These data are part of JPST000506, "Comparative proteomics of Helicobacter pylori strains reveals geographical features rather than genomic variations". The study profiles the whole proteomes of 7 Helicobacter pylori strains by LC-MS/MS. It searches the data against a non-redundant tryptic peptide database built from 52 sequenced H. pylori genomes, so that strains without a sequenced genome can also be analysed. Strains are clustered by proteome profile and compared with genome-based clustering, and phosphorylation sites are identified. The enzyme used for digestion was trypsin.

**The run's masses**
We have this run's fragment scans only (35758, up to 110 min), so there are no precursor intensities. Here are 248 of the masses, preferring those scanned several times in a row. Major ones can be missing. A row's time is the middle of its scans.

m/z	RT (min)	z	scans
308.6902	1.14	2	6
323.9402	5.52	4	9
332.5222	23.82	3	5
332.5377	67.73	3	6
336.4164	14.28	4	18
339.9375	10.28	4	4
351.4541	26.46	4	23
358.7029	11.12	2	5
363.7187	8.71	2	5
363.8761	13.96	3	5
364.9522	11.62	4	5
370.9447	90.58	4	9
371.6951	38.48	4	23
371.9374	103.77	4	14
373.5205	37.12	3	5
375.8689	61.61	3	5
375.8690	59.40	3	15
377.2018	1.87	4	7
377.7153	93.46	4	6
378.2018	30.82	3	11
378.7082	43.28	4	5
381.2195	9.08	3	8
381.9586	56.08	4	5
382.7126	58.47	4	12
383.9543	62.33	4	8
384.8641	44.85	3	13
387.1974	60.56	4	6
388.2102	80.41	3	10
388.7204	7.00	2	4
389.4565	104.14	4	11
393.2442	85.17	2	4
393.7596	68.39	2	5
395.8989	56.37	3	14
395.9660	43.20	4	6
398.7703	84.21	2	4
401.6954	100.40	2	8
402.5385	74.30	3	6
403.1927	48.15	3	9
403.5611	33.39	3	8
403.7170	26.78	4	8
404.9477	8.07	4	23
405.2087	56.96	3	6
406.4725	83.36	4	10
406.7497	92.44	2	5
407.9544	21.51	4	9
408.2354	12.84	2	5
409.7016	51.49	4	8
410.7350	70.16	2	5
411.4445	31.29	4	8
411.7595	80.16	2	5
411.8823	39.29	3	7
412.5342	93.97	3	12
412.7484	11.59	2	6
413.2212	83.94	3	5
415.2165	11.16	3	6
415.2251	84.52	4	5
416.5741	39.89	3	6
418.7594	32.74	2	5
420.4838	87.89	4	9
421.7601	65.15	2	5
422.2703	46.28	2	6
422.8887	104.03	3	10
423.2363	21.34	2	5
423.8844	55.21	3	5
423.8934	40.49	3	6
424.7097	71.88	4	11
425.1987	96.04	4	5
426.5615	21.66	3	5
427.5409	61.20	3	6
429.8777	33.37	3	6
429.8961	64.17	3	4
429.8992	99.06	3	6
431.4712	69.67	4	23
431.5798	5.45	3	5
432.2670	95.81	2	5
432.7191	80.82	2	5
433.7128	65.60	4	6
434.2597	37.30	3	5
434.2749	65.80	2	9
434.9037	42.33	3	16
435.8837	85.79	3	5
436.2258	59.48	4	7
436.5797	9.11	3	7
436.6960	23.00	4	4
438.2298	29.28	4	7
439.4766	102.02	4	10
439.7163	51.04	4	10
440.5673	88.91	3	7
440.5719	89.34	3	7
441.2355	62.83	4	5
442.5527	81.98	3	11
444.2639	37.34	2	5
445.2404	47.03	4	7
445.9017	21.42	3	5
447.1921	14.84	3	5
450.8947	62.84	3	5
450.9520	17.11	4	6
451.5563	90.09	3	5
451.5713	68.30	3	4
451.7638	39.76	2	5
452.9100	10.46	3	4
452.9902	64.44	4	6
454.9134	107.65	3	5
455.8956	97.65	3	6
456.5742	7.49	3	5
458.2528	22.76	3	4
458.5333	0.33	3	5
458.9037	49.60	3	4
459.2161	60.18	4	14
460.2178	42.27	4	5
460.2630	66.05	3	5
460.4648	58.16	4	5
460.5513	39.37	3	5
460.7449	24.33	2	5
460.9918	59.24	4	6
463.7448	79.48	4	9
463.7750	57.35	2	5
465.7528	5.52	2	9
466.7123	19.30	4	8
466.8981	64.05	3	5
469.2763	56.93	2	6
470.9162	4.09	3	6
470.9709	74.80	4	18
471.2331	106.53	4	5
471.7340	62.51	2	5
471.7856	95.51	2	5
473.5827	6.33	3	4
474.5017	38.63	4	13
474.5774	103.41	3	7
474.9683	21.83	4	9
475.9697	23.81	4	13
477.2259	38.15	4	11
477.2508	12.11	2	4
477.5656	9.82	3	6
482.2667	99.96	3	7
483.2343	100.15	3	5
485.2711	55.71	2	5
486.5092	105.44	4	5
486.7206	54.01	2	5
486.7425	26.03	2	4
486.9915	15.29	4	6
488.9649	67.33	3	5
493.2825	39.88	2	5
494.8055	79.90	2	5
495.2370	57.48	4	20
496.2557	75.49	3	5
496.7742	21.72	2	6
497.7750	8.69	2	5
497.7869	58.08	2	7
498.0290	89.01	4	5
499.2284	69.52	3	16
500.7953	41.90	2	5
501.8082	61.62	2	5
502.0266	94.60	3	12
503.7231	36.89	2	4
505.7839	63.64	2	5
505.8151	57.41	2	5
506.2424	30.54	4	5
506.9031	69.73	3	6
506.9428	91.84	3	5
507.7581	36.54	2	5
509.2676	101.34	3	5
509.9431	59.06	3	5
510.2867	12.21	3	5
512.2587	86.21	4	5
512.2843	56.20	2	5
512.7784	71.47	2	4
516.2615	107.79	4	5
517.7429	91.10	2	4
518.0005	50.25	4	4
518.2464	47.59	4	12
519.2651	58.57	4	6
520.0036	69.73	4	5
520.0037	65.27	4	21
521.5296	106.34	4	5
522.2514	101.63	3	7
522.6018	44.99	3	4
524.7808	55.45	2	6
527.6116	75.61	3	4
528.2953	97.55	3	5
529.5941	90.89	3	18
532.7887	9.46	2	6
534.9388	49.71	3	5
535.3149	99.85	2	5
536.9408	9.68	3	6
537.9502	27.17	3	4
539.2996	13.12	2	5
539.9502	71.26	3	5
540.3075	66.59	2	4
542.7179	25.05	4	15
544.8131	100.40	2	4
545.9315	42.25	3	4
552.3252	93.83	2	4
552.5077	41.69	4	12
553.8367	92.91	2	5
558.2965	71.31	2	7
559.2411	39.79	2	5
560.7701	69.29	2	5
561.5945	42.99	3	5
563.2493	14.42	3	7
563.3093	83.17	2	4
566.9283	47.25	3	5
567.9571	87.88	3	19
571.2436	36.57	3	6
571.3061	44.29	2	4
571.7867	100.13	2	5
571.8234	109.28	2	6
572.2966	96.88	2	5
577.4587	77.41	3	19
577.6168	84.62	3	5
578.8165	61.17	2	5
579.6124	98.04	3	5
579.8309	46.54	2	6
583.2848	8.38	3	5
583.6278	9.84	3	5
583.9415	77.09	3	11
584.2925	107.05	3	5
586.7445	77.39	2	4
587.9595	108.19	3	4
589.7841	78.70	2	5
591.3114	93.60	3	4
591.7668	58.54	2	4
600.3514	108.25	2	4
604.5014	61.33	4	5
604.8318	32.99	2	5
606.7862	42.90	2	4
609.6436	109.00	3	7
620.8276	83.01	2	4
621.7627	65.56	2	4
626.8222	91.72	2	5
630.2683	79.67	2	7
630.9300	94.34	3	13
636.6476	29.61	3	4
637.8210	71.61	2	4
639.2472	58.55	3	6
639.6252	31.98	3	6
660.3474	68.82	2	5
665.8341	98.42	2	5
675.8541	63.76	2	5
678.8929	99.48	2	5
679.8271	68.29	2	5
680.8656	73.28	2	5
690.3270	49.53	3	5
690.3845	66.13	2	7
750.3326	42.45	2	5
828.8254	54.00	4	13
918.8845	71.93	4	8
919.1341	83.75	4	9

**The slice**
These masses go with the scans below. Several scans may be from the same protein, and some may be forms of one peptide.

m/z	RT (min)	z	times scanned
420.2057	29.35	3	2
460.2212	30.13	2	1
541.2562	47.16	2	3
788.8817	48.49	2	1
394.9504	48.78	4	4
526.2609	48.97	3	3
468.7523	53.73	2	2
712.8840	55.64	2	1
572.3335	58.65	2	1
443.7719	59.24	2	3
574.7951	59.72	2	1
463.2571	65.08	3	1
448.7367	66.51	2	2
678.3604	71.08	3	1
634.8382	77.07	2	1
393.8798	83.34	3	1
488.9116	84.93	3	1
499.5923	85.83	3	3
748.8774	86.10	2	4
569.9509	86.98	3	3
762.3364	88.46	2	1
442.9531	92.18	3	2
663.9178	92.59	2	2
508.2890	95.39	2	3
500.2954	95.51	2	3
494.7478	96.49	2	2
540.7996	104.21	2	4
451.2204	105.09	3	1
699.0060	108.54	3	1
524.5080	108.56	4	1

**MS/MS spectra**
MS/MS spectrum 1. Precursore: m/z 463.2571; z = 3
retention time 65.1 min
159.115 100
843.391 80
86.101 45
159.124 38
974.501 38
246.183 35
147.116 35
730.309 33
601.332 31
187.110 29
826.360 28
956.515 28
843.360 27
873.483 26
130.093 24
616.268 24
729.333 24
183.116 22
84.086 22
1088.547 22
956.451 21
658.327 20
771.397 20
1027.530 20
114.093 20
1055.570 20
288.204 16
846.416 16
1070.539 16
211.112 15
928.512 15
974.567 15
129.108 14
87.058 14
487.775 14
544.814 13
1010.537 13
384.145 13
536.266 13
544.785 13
Peptide matches:
- SVLNTNERDIVK [fairly high, 90%]
Source protein: a variant or close relative of Glycine--tRNA ligase beta subunit (glyS, A0ABD7CDC8)
Fragment ions: a(2) (159.115), y(2) (246.183), y(1) (147.116), y(10)(2+) (601.332), b(2) (187.110), y(8)-H2O (956.515), y(7) (873.483), y(9)-H2O (1070.539), y(8)(2+) (487.775), y(9)-NH3(2+) (536.266), y(9)(2+) (544.785)

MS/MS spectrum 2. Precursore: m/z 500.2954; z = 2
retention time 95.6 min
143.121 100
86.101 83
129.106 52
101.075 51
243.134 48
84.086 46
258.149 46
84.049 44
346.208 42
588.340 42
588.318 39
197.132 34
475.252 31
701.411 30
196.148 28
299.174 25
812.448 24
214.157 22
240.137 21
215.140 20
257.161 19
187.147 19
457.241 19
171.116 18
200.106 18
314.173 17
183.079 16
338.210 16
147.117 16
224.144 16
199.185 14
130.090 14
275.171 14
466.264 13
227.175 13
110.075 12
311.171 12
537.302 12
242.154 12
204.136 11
Peptide matches:
- GIQILEAQK [high, 99%]
Source protein: D-3-phosphoglycerate dehydrogenase (B0X64_05685, A0A2A6UXH4)
Fragment ions: y(2)-NH3 (258.149), y(3) (346.208), y(5) (588.340), y(4) (475.252), y(6) (701.411), b(3) (299.174), y(7)-NH3 (812.448), y(2)-H2O (257.161), y(4)-H2O (457.241), b(2) (171.116), int. LEA (314.173), y(2) (275.171)

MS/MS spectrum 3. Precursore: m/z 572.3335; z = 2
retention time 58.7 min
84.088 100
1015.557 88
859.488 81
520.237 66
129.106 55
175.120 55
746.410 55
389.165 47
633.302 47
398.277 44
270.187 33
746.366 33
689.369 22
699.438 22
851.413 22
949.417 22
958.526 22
Peptide matches:
- KGVILINC[Carbamidomethyl]AR [low, 50%]
- KGVILLNC[Carbamidomethyl]AR [low, 50%]
Mass alone cannot separate the I and L versions.
Source protein: D-3-phosphoglycerate dehydrogenase (B0X64_05685, A0A2A6UXH4)
Fragment ions for the leading candidate: y(9) (1015.557), y(7) (859.488), y(4) (520.237), y(1) (175.120), y(6) (746.410), y(3)-NH3 (389.165), y(5) (633.302), b(4) (398.277)

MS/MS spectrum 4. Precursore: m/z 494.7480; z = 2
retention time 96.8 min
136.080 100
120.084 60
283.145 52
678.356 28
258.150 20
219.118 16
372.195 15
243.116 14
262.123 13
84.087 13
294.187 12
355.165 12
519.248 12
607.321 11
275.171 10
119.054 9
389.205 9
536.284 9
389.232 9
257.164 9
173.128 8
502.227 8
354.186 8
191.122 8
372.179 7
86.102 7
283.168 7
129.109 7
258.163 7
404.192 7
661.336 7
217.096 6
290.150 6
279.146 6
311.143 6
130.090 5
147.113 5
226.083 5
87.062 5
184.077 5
Peptide matches:
- YFAAFNQK [high, 99%]
Source protein: Glycine--tRNA ligase beta subunit (glyS, A0ABD7CDC8)
Fragment ions: a(2) (283.145), y(6) (678.356), y(5) (607.321), y(2) (275.171), y(4) (536.284), a(3) (354.186), int. AAFN (404.192), y(6)-NH3 (661.336), int. FAA (290.150), b(2) (311.143), y(1) (147.113)

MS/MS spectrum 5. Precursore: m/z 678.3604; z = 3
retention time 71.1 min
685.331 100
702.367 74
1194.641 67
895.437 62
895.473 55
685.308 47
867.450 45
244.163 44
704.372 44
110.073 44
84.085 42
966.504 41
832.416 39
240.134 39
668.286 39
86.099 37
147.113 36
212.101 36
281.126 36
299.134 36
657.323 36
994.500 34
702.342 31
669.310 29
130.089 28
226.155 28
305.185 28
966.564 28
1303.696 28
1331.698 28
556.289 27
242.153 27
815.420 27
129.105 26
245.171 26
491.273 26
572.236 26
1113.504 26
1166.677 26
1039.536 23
Peptide matches:
- LGGDRGEPIVISHPNSVSAK [high, 99%]
Source protein: Iron-sulfur cluster carrier protein (mrp, O24999)
Fragment ions: b(7) (685.331), y(7) (702.367), b(12) (1194.641), b(9) (895.473), imm(H) (110.073), imm(L/I) (86.099), y(1) (147.113), int. PNS-H2O (281.126), int. PNS (299.134), y(1)-NH3 (130.089), y(3) (305.185), b(13) (1331.698), b(6) (556.289), b(16)(2+) (815.420), y(5) (491.273), y(10) (1039.536)

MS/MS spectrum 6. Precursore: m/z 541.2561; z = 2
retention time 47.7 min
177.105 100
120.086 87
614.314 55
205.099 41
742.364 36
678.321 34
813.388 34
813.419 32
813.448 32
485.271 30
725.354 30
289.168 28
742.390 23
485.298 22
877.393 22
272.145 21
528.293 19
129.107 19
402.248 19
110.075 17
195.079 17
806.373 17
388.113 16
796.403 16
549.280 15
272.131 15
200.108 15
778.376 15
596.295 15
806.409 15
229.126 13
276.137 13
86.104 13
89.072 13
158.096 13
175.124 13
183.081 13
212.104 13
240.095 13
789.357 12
Peptide matches:
- GFAQEM[Oxidation]LNR [high, 99%]
Source protein: SabA N-terminal extracellular adhesion domain-containing protein (B0X56_07915, A0ABD6QV62)
Fragment ions: a(2) (177.105), b(2) (205.099), y(5) (678.321), y(7)-CH4SO (813.419), y(3) (402.248), y(6) (806.373), y(4) (549.280), y(2)-NH3 (272.131), b(3) (276.137), y(6)-NH3 (789.357)

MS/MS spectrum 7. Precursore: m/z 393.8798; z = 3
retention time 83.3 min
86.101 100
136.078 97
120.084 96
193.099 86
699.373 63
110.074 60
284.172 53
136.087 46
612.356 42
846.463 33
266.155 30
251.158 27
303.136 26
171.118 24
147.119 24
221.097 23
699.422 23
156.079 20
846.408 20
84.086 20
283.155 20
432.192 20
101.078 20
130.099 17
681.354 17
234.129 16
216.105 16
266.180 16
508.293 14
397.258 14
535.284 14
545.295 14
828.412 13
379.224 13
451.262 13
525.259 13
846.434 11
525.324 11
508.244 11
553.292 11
Peptide matches:
- LGYFSSQIHK [high, 99%]
Source protein: D-3-phosphoglycerate dehydrogenase (B0X64_05685, A0A2A6UXH4)
Fragment ions: imm(Y) (136.078), imm(F) (120.084), y(6) (699.373), imm(H) (110.074), y(2) (284.172), y(5) (612.356), y(4)-NH3 (508.293), y(3) (397.258), y(9)-NH3(2+) (525.259), y(7) (846.434), y(4) (525.324), b(9)-H2O(2+) (508.244)

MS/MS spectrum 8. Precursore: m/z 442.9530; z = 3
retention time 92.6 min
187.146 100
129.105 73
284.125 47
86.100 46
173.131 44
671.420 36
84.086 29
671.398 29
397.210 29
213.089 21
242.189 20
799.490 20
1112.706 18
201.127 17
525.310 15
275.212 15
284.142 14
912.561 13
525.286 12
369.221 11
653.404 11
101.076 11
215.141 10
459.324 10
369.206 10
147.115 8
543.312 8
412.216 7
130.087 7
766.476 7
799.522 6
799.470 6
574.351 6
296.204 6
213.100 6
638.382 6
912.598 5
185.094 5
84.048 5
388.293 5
Peptide matches:
- TLSIIKPDALKK [high, 99%]
Source protein: Nucleoside diphosphate kinase (ndk, P56075)
Fragment ions: a(2) (187.146), int. PDA (284.125), y(6) (671.420), int. PDAL (397.210), y(7) (799.490), y(10) (1112.706), int. PDALK (525.310), y(2) (275.212), y(6)-H2O (653.404), b(2) (215.141), y(4) (459.324), y(1) (147.115), y(1)-NH3 (130.087), y(5) (574.351), y(8) (912.598), y(3) (388.293)

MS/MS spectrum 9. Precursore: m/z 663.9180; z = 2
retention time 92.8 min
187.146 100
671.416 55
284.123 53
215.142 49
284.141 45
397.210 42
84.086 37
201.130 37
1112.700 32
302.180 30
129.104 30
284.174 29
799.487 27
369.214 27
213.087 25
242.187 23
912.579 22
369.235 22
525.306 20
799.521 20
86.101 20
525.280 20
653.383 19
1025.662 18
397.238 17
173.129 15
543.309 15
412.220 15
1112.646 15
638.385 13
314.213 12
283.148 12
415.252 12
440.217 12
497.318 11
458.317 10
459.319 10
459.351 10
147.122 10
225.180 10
The same neutral mass as scan 8, at another charge and at about the same time. Recurring here: scan 8's b(2), y(4), y(6), y(7), y(8) and y(10).
Peptide matches:
- TLSIIKPDALKK [fairly high, 90%]
Source protein: Nucleoside diphosphate kinase (ndk, P56075)
Fragment ions: a(2) (187.146), y(6) (671.416), int. PDA (284.123), b(2) (215.142), y(10) (1112.700), y(7) (799.487), y(8) (912.579), y(6)-H2O (653.383), y(9) (1025.662), b(4)-H2O (397.238), int. KPDA (412.220), b(4) (415.252), y(4) (459.319)

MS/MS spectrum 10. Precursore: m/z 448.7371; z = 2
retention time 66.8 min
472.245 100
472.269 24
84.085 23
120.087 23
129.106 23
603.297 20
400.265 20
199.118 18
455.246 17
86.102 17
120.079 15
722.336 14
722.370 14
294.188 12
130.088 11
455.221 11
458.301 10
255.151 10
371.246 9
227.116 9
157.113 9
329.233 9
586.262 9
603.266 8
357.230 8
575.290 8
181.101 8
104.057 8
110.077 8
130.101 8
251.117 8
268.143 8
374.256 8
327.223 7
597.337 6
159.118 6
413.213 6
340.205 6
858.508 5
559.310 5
Peptide matches: unidentified

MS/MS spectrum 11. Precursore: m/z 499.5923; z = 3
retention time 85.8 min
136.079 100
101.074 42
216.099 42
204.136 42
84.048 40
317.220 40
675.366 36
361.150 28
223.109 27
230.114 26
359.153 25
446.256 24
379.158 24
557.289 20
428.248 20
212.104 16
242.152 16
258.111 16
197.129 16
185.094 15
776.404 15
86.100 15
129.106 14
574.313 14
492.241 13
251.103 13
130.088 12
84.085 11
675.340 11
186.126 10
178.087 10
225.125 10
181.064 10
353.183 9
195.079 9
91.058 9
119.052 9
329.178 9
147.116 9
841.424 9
Peptide matches:
- YSQLQTTTQELGK [high, 99%]
Source protein: SabA N-terminal extracellular adhesion domain-containing protein (B0X56_07915, A0ABD6QV62)
Fragment ions: y(2) (204.136), y(3) (317.220), y(6) (675.366), b(3)-H2O (361.150), a(2) (223.109), int. QT (230.114), int. TQE (359.153), y(4) (446.256), b(3) (379.158), y(5)-NH3 (557.289), y(4)-H2O (428.248), y(7) (776.404), y(5) (574.313), b(4) (492.241), b(2) (251.103), y(1)-NH3 (130.088), y(6)-H2O(2+) (329.178)

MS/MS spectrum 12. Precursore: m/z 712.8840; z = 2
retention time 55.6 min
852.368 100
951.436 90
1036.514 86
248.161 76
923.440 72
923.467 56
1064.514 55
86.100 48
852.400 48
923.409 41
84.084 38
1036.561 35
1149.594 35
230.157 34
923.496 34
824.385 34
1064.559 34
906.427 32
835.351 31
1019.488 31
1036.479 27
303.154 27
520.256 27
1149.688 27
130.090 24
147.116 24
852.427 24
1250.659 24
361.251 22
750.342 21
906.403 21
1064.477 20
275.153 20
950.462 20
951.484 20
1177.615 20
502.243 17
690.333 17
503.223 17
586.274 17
Peptide matches:
- RYAETSSGVLLTK [fairly high, 90%]
Source protein: Na(+)/H(+) antiporter NhaA (nhaA, Q9ZJ68)
Fragment ions: b(9) (951.436), y(2) (248.161), a(9) (923.467), imm(L/I) (86.100), b(8) (852.400), b(10) (1064.559), b(8)-NH3 (835.351), b(4) (520.256), y(1) (147.116), y(12)-H2O (1250.659), y(3) (361.251), b(11) (1177.615), b(4)-H2O (502.243), b(6)-H2O (690.333), b(4)-NH3 (503.223)

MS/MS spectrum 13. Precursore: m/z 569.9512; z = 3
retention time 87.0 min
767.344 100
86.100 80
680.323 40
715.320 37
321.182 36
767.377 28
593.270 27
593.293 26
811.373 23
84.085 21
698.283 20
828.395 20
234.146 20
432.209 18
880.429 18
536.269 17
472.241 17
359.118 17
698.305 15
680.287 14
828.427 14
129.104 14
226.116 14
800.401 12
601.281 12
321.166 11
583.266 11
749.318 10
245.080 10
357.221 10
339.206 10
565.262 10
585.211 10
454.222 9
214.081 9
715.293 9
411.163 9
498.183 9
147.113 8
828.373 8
Peptide matches:
- DKLDENLLSSGSQSSK [high, 99%]
Source protein: Thioredoxin fold domain-containing protein (HGK51_05095, A0ABD7CDU5)
Fragment ions: y(8) (767.344), y(7) (680.323), b(6) (715.320), y(3) (321.182), y(6) (593.293), b(7)-NH3 (811.373), b(7) (828.395), y(2) (234.146), y(4)-NH3 (432.209), y(9) (880.429), y(5) (536.269), b(4) (472.241), int. DEN (359.118), b(6)-NH3 (698.305), y(1)-H2O (129.104), b(2)-H2O (226.116), b(5) (601.281), b(5)-H2O (583.266), b(3)-H2O (339.206), b(4)-H2O (454.222), y(1) (147.113)

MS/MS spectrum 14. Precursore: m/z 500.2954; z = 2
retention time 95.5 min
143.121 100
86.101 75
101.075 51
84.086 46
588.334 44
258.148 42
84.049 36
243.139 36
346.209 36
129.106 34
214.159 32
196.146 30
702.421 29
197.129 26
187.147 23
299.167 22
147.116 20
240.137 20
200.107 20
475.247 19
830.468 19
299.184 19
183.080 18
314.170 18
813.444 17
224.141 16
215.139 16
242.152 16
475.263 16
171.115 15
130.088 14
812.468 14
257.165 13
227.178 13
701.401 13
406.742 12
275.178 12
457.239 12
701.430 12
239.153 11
The same precursor as scan 2 and at about the same time. The peaks in common include that scan's b(2), b(3), y(3), y(4) and y(5).
Peptide matches:
- GIQILEAQK [high, 99%]
Source protein: D-3-phosphoglycerate dehydrogenase (B0X64_05685, A0A2A6UXH4)
Fragment ions: y(5) (588.334), y(2)-NH3 (258.148), y(3) (346.209), b(3) (299.167), y(4) (475.247), int. LEA (314.170), b(2) (171.115), y(1)-NH3 (130.088), y(4)-H2O (457.239), y(6) (701.430)

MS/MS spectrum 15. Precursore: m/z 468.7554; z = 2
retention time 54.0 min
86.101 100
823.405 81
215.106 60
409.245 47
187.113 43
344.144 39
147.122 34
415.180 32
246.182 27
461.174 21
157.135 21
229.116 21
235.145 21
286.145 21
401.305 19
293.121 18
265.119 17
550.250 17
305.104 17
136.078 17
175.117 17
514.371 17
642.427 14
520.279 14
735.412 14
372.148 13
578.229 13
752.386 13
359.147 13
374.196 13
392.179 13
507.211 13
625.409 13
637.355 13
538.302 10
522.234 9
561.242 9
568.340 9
Peptide matches:
- IADVEYVK [high, 98%]
Source protein: GIY-YIG nuclease family protein (EC547_07870, A0AB37UY34)
Fragment ions: y(7) (823.405), y(3) (409.245), int. DVE (344.144), int. ADVE (415.180), y(2) (246.182), a(2) (157.135), imm(Y) (136.078), y(4)-H2O (520.279), y(6) (752.386), int. VEY (392.179), int. DVEY (507.211), y(5) (637.355)

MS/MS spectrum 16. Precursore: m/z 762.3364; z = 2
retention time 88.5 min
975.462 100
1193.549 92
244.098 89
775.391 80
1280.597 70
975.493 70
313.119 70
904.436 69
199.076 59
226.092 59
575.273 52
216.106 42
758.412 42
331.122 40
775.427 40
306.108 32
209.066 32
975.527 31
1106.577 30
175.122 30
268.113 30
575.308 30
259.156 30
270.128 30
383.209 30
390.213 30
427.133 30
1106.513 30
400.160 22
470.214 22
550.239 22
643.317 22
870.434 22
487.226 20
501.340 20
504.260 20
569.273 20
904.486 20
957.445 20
Peptide matches:
- NESSMAESIANNTR [high, 99%]
Source protein: Type I restriction enzyme endonuclease subunit (DD776_00015, A0A496JFZ8)
Fragment ions: y(11) (1193.549), y(7) (775.391), y(12) (1280.597), y(9) (975.493), b(3)-H2O (313.119), y(8) (904.436), b(3) (331.122), y(1) (175.122), y(3) (390.213), y(10) (1106.513), y(4)-NH3 (487.226), y(4) (504.260)

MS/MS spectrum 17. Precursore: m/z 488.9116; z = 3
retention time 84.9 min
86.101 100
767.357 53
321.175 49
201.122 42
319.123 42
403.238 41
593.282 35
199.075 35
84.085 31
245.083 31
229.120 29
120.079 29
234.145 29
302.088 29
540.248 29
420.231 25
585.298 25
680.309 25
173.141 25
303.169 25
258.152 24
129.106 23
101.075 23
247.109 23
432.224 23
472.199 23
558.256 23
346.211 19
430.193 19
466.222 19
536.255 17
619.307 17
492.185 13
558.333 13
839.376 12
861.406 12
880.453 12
Compared with scan 13, the neutral mass is about 243.12 Da lighter. Recurring here: scan 13's y(2), y(3), y(6), y(7) and y(8). Shifted by that mass: scan 13's b(4) to 229.120 (b(2) here), b(6) to 472.199 (b(4) here).
Peptide matches:
- LDENLLSSGSQSSK [high, 99%]
Source protein: Thioredoxin fold domain-containing protein (HGK51_05095, A0ABD7CDU5)
Fragment ions: y(8) (767.357), y(3) (321.175), a(2) (201.122), int. SSGS (319.123), y(6) (593.282), b(2) (229.120), y(2) (234.145), b(5) (585.298), y(7) (680.309), y(3)-H2O (303.169), b(4) (472.199), y(9) (880.453)

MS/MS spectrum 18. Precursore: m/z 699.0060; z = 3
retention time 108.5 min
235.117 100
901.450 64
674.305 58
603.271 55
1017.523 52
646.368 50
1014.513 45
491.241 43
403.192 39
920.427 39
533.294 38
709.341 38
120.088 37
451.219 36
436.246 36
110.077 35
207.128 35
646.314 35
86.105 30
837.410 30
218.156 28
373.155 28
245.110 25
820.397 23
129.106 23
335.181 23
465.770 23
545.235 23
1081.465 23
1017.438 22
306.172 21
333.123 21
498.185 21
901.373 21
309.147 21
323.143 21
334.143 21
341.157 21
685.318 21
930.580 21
Peptide matches:
- GSSHPHALNLPM[Oxidation]QAFDASAK [fairly high, 90%]
Source protein: D-3-phosphoglycerate dehydrogenase (B0X64_05685, A0A2A6UXH4)
Fragment ions: b(7) (674.305), b(6) (603.271), int. PHALNL (646.368), b(10) (1014.513), y(5) (491.241), y(7) (709.341), b(9)(2+) (451.219), y(12)-NH3(2+) (646.314), y(8) (837.410), int. PM[Oxidation]Q (373.155), y(8)-NH3 (820.397), int. AFD (334.143), b(13)-NH3(2+) (685.318)

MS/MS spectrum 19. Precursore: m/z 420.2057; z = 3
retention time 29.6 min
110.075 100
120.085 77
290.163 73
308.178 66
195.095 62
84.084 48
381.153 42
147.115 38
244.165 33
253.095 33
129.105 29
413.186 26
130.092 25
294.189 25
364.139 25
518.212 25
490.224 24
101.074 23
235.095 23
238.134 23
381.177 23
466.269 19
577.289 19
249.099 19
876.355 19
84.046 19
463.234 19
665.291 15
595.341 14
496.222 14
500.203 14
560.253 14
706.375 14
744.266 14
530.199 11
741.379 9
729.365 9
Peptide matches:
- DHQHFQTAFK [high, 99%]
Source protein: Glycine--tRNA ligase beta subunit (glyS, A0ABD7CDC8)
Fragment ions: b(3) (381.153), y(1) (147.115), b(2) (253.095), y(1)-H2O (129.105), y(2) (294.189), b(4) (518.212), y(4) (466.269), y(5)-NH3 (577.289), imm(Q-NH3) (84.046), b(5) (665.291), b(4)-H2O (500.203), y(6) (741.379)

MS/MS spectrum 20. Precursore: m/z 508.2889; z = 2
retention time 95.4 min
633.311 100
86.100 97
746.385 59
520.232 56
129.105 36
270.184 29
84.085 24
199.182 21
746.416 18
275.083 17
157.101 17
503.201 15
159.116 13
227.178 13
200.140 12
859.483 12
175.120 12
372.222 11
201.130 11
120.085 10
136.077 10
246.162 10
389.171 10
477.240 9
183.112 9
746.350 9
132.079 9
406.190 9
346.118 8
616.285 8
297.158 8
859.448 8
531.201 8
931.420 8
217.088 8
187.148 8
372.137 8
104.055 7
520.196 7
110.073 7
Peptide matches:
- GVILINC[Carbamidomethyl]AR [low, 50%]
- GVILLNC[Carbamidomethyl]AR [low, 50%]
Mass alone cannot separate the I and L versions.
Source protein: D-3-phosphoglycerate dehydrogenase (B0X64_05685, A0A2A6UXH4)
Fragment ions for the leading candidate: y(5) (633.311), y(4) (520.232), b(3) (270.184), y(4)-NH3 (503.201), y(7) (859.483), y(1) (175.120), y(3) (406.190), int. NC[Carbamidomethyl]A (346.118), y(5)-NH3 (616.285)

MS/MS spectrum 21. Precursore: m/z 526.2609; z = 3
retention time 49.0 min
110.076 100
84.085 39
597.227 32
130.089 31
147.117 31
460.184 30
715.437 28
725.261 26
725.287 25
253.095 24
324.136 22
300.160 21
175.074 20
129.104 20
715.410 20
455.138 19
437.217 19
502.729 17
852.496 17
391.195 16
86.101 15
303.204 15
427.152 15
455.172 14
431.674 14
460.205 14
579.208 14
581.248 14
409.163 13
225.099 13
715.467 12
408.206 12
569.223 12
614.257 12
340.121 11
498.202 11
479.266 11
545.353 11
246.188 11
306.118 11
Peptide matches:
- DSDHAAQHGIELGVK [fairly high, 90%]
Source protein: a variant or close relative of SabA N-terminal extracellular adhesion domain-containing protein (B0X56_07915, A0ABD6QV62)
Fragment ions: b(6) (597.227), b(9)(2+) (460.184), y(7) (715.437), b(7) (725.287), a(2) (175.074), int. HGIE (437.217), y(8) (852.496), y(3) (303.204), b(8)(2+) (431.674), b(11)(2+) (581.248)

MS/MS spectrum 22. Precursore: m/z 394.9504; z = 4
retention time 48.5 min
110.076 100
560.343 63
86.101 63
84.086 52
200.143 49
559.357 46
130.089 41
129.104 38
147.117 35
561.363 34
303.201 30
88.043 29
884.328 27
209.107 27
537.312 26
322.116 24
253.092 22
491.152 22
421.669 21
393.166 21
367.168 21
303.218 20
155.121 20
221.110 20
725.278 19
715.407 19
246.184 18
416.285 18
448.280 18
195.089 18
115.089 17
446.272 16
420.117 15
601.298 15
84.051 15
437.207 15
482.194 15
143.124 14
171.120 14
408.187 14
Peptide matches:
- DSDHAAQHGIELGVK [fairly high, 90%]
Source protein: a variant or close relative of SabA N-terminal extracellular adhesion domain-containing protein (B0X56_07915, A0ABD6QV62)
Fragment ions: y(1)-H2O (129.104), y(3) (303.201), b(7) (725.278), y(2) (246.184), y(4) (416.285)

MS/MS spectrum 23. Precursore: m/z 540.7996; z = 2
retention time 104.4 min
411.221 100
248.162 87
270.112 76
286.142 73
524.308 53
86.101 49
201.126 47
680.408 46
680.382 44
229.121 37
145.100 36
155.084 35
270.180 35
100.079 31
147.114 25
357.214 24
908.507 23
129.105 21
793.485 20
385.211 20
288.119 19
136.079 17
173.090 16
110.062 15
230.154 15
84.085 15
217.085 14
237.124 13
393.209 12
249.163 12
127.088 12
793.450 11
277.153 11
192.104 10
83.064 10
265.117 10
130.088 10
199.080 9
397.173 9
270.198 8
Peptide matches:
- ATDLGVIYTK [high, 99%]
Source protein: D-3-phosphoglycerate dehydrogenase (B0X64_05685, A0A2A6UXH4)
Fragment ions: y(3) (411.221), y(2) (248.162), b(3)-H2O (270.112), int. DLG (286.142), y(4) (524.308), y(6) (680.408), a(2) (145.100), b(2)-H2O (155.084), int. LGV (270.180), y(1) (147.114), y(8) (908.507), y(7) (793.485), int. DLGV (385.211), b(3) (288.119), b(2) (173.090), y(2)-H2O (230.154), int. YT-CO (237.124), y(3)-H2O (393.209), int. IY (277.153), int. YT (265.117), y(1)-NH3 (130.088)

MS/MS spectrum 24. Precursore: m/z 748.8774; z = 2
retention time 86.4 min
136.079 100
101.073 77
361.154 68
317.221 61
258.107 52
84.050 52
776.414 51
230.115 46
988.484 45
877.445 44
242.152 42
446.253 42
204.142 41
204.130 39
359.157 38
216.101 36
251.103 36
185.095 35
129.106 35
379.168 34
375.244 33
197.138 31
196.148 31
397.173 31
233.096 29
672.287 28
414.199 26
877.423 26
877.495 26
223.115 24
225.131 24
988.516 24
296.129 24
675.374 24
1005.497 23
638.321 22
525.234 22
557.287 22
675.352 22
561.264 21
Same neutral mass as scan 11, in a different charge state. The peaks in common include that scan's b(2), b(3), y(2), y(3), y(4), y(6) and y(7).
Peptide matches:
- YSQLQTTTQELGK [high, 99%]
Source protein: SabA N-terminal extracellular adhesion domain-containing protein (B0X56_07915, A0ABD6QV62)
Fragment ions: b(3)-H2O (361.154), y(3) (317.221), y(7) (776.414), y(9)-NH3 (988.484), y(4) (446.253), y(2) (204.130), int. TQE (359.157), b(2) (251.103), b(3) (379.168), b(2)-H2O (233.096), y(6) (675.374), y(5)-NH3 (557.287)

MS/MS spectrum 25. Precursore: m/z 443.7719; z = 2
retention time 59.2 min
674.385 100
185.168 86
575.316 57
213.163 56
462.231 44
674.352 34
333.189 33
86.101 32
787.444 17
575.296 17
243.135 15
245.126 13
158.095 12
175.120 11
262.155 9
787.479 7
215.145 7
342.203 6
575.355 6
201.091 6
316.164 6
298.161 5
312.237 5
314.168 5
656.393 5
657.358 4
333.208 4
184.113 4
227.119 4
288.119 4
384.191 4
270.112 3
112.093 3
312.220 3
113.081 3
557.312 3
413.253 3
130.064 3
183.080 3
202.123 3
Peptide matches:
- VLVIEASR [high, 99%]
Source protein: Transketolase (tkt, A0ABD7CB53)
Fragment ions: y(6) (674.385), a(2) (185.168), y(5) (575.316), b(2) (213.163), y(4) (462.231), y(3) (333.189), int. IE (243.135), y(2)-NH3 (245.126), y(1)-NH3 (158.095), y(1) (175.120), y(2) (262.155), y(7) (787.479), int. VIE (342.203), y(3)-NH3 (316.164), y(6)-NH3 (657.358), int. EAS (288.119), int. EAS-H2O (270.112), y(5)-H2O (557.312)

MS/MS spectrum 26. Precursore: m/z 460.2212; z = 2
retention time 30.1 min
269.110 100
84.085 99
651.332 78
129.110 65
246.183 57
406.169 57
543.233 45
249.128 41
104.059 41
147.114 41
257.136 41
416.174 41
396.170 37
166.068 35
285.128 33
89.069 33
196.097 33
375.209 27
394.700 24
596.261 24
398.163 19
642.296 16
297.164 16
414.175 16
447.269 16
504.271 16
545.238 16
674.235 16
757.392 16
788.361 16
Peptide matches:
- MHFEEVK [fairly high, 95%]
Source protein: Transketolase (tkt, A0ABD7CB53)
Fragment ions: b(2) (269.110), y(5) (651.332), y(2) (246.183), y(1) (147.114), b(3) (416.174), y(6)(2+) (394.700), b(3)-H2O (398.163), y(4) (504.271)

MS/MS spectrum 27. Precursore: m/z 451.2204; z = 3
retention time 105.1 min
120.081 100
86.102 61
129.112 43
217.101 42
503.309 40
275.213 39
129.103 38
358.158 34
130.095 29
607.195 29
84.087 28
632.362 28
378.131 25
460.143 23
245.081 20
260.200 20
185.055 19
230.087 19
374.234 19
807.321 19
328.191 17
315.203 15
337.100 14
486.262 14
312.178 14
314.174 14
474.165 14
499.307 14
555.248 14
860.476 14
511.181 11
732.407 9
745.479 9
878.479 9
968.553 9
Peptide matches:
- FDDNDLEDLKK [high, 99%]
Source protein: Type I restriction enzyme endonuclease subunit (DD776_00015, A0A496JFZ8)
Fragment ions: imm(F) (120.081), y(4) (503.309), y(2) (275.213), y(1)-H2O (129.103), b(5) (607.195), y(5) (632.362), b(3) (378.131), b(4)-H2O (474.165), y(7) (860.476)

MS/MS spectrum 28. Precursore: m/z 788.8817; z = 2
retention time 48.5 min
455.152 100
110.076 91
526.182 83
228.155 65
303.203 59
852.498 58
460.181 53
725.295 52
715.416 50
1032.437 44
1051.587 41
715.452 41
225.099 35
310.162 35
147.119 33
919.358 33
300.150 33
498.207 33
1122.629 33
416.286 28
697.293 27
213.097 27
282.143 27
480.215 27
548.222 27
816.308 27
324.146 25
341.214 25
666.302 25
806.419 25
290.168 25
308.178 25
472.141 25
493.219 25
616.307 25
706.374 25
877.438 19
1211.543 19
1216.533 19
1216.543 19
The same neutral mass as scan 21, at another charge and at about the same time. Recurring here: scan 21's b(7), b(9)(2+), y(3) and y(8).
Peptide matches:
- DSDHAAQHGIELGVK [high, 99%]
Source protein: a variant or close relative of SabA N-terminal extracellular adhesion domain-containing protein (B0X56_07915, A0ABD6QV62)
Fragment ions: b(4) (455.152), b(5) (526.182), y(3) (303.203), y(8) (852.498), b(9)(2+) (460.181), b(7) (725.295), b(10) (1032.437), y(10) (1051.587), b(9) (919.358), y(11) (1122.629), y(4) (416.286), a(7) (697.293), b(13)(2+) (666.302)

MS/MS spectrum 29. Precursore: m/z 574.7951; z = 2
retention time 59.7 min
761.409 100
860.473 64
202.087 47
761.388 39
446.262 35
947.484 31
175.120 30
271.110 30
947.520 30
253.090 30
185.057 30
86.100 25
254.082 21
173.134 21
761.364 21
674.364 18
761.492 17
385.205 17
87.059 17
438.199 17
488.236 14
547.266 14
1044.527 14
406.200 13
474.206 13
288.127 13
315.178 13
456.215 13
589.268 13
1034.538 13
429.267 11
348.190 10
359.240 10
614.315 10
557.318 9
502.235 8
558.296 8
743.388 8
Peptide matches:
- NSSVSVESAIR [high, 99%]
Source protein: a variant or close relative of Type I restriction enzyme endonuclease subunit (DD776_00015, A0A496JFZ8)
Fragment ions: y(7) (761.409), y(8) (860.473), y(1) (175.120), y(9) (947.520), b(2)-NH3 (185.057), y(10) (1034.538), y(3) (359.240), y(5)-NH3 (558.296)

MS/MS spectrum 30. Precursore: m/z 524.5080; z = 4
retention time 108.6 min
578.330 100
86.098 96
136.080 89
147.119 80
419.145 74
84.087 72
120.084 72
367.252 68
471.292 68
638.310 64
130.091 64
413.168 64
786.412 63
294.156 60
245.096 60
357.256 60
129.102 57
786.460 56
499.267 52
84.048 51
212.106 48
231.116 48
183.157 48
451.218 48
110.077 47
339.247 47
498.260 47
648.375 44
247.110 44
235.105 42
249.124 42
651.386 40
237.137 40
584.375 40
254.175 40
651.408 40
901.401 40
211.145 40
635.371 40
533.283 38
Peptide matches:
- GSSHPHALNLPM[Oxidation]QAFDASAK [low, 60%]
Source protein: D-3-phosphoglycerate dehydrogenase (B0X64_05685, A0A2A6UXH4), if the peptide is right
Fragment ions: imm(L/I) (86.098), y(6) (638.310), y(1)-H2O (129.102), b(9)(2+) (451.218)

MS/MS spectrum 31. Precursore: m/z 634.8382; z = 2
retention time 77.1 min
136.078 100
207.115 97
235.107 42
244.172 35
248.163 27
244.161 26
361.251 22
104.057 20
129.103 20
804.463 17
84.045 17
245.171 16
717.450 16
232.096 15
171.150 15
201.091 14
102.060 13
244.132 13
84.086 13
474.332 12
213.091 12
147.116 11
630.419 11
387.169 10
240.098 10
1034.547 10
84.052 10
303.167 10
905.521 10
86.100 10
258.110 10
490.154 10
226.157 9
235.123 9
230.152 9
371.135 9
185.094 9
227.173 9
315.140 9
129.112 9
Peptide matches:
- YAETSSGVLLTK [high, 99%]
Source protein: Na(+)/H(+) antiporter NhaA (nhaA, Q9ZJ68)
Fragment ions: imm(Y) (136.078), a(2) (207.115), b(2) (235.107), y(2) (248.163), y(3) (361.251), y(1)-H2O (129.103), imm(E-H2O) (84.045), y(7) (717.450), y(4) (474.332), y(6) (630.419), y(9) (905.521), y(2)-H2O (230.152)

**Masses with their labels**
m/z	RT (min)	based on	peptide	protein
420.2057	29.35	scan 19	DHQHFQTAFK	glyS
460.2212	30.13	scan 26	MHFEEVK	tkt
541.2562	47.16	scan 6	GFAQEM[Oxidation]LNR	SabA N-terminal extracellular adhesion domain-containing protein (A0ABD6QV62)
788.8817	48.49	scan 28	DSDHAAQHGIELGVK	a variant or close relative of SabA N-terminal extracellular adhesion domain-containing protein (A0ABD6QV62)
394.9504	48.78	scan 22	DSDHAAQHGIELGVK	a variant or close relative of SabA N-terminal extracellular adhesion domain-containing protein (A0ABD6QV62)
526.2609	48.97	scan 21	DSDHAAQHGIELGVK	a variant or close relative of SabA N-terminal extracellular adhesion domain-containing protein (A0ABD6QV62)
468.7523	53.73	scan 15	IADVEYVK	GIY-YIG nuclease family protein (A0AB37UY34)
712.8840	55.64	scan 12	RYAETSSGVLLTK	nhaA
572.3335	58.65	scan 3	KGVILINC[Carbamidomethyl]AR (I or L uncertain)	D-3-phosphoglycerate dehydrogenase (A0A2A6UXH4)
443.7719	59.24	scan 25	VLVIEASR	tkt
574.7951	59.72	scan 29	NSSVSVESAIR	a variant or close relative of Type I restriction enzyme endonuclease subunit (A0A496JFZ8)
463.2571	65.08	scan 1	SVLNTNERDIVK	a variant or close relative of glyS
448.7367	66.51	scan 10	unknown	-
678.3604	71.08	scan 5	LGGDRGEPIVISHPNSVSAK	mrp
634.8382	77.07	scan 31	YAETSSGVLLTK	nhaA
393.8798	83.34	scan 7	LGYFSSQIHK	D-3-phosphoglycerate dehydrogenase (A0A2A6UXH4)
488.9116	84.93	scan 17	LDENLLSSGSQSSK	Thioredoxin fold domain-containing protein (A0ABD7CDU5)
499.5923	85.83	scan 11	YSQLQTTTQELGK	SabA N-terminal extracellular adhesion domain-containing protein (A0ABD6QV62)
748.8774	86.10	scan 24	YSQLQTTTQELGK	SabA N-terminal extracellular adhesion domain-containing protein (A0ABD6QV62)
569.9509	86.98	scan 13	DKLDENLLSSGSQSSK	Thioredoxin fold domain-containing protein (A0ABD7CDU5)
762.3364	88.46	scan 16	NESSMAESIANNTR	Type I restriction enzyme endonuclease subunit (A0A496JFZ8)
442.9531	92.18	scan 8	TLSIIKPDALKK	ndk
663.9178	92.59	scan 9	TLSIIKPDALKK	ndk
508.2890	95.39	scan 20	GVILINC[Carbamidomethyl]AR (I or L uncertain)	D-3-phosphoglycerate dehydrogenase (A0A2A6UXH4)
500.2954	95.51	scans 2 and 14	GIQILEAQK	D-3-phosphoglycerate dehydrogenase (A0A2A6UXH4)
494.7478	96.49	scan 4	YFAAFNQK	glyS
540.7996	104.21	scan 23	ATDLGVIYTK	D-3-phosphoglycerate dehydrogenase (A0A2A6UXH4)
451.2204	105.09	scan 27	FDDNDLEDLKK	Type I restriction enzyme endonuclease subunit (A0A496JFZ8)
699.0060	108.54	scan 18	GSSHPHALNLPM[Oxidation]QAFDASAK	D-3-phosphoglycerate dehydrogenase (A0A2A6UXH4)
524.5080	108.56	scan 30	GSSHPHALNLPM[Oxidation]QAFDASAK (uncertain)	D-3-phosphoglycerate dehydrogenase (A0A2A6UXH4), if the peptide is right

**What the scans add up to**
- Scans 1, 4 and 19: 3 peptides of Glycine--tRNA ligase beta subunit (glyS, A0ABD7CDC8) or of its close relatives.
- Scans 2, 3, 7, 14, 18, 20 and 23: 6 peptides of D-3-phosphoglycerate dehydrogenase (B0X64_05685, A0A2A6UXH4). These scans cover residues 14-22, 180-189, 224-233, 306-325 and 334-343 of its 524 residues. Scan 30 may belong here too.
- Scans 6, 11, 21, 22, 24 and 28: 3 peptides of SabA N-terminal extracellular adhesion domain-containing protein (B0X56_07915, A0ABD6QV62) or of its close relatives.
- Scans 12 and 31: 2 peptides of Na(+)/H(+) antiporter NhaA (nhaA, Q9ZJ68). These scans cover residues 264-276 of its 438 residues.
- Scans 13 and 17: 2 peptides of Thioredoxin fold domain-containing protein (HGK51_05095, A0ABD7CDU5). These scans cover residues 31-46 of its 223 residues.
- Scans 16, 27 and 29: 3 peptides of Type I restriction enzyme endonuclease subunit (DD776_00015, A0A496JFZ8) or of its close relatives.
- Scans 25 and 26: 2 peptides of Transketolase (tkt, A0ABD7CB53). These scans cover residues 294-300 and 587-594 of its 641 residues.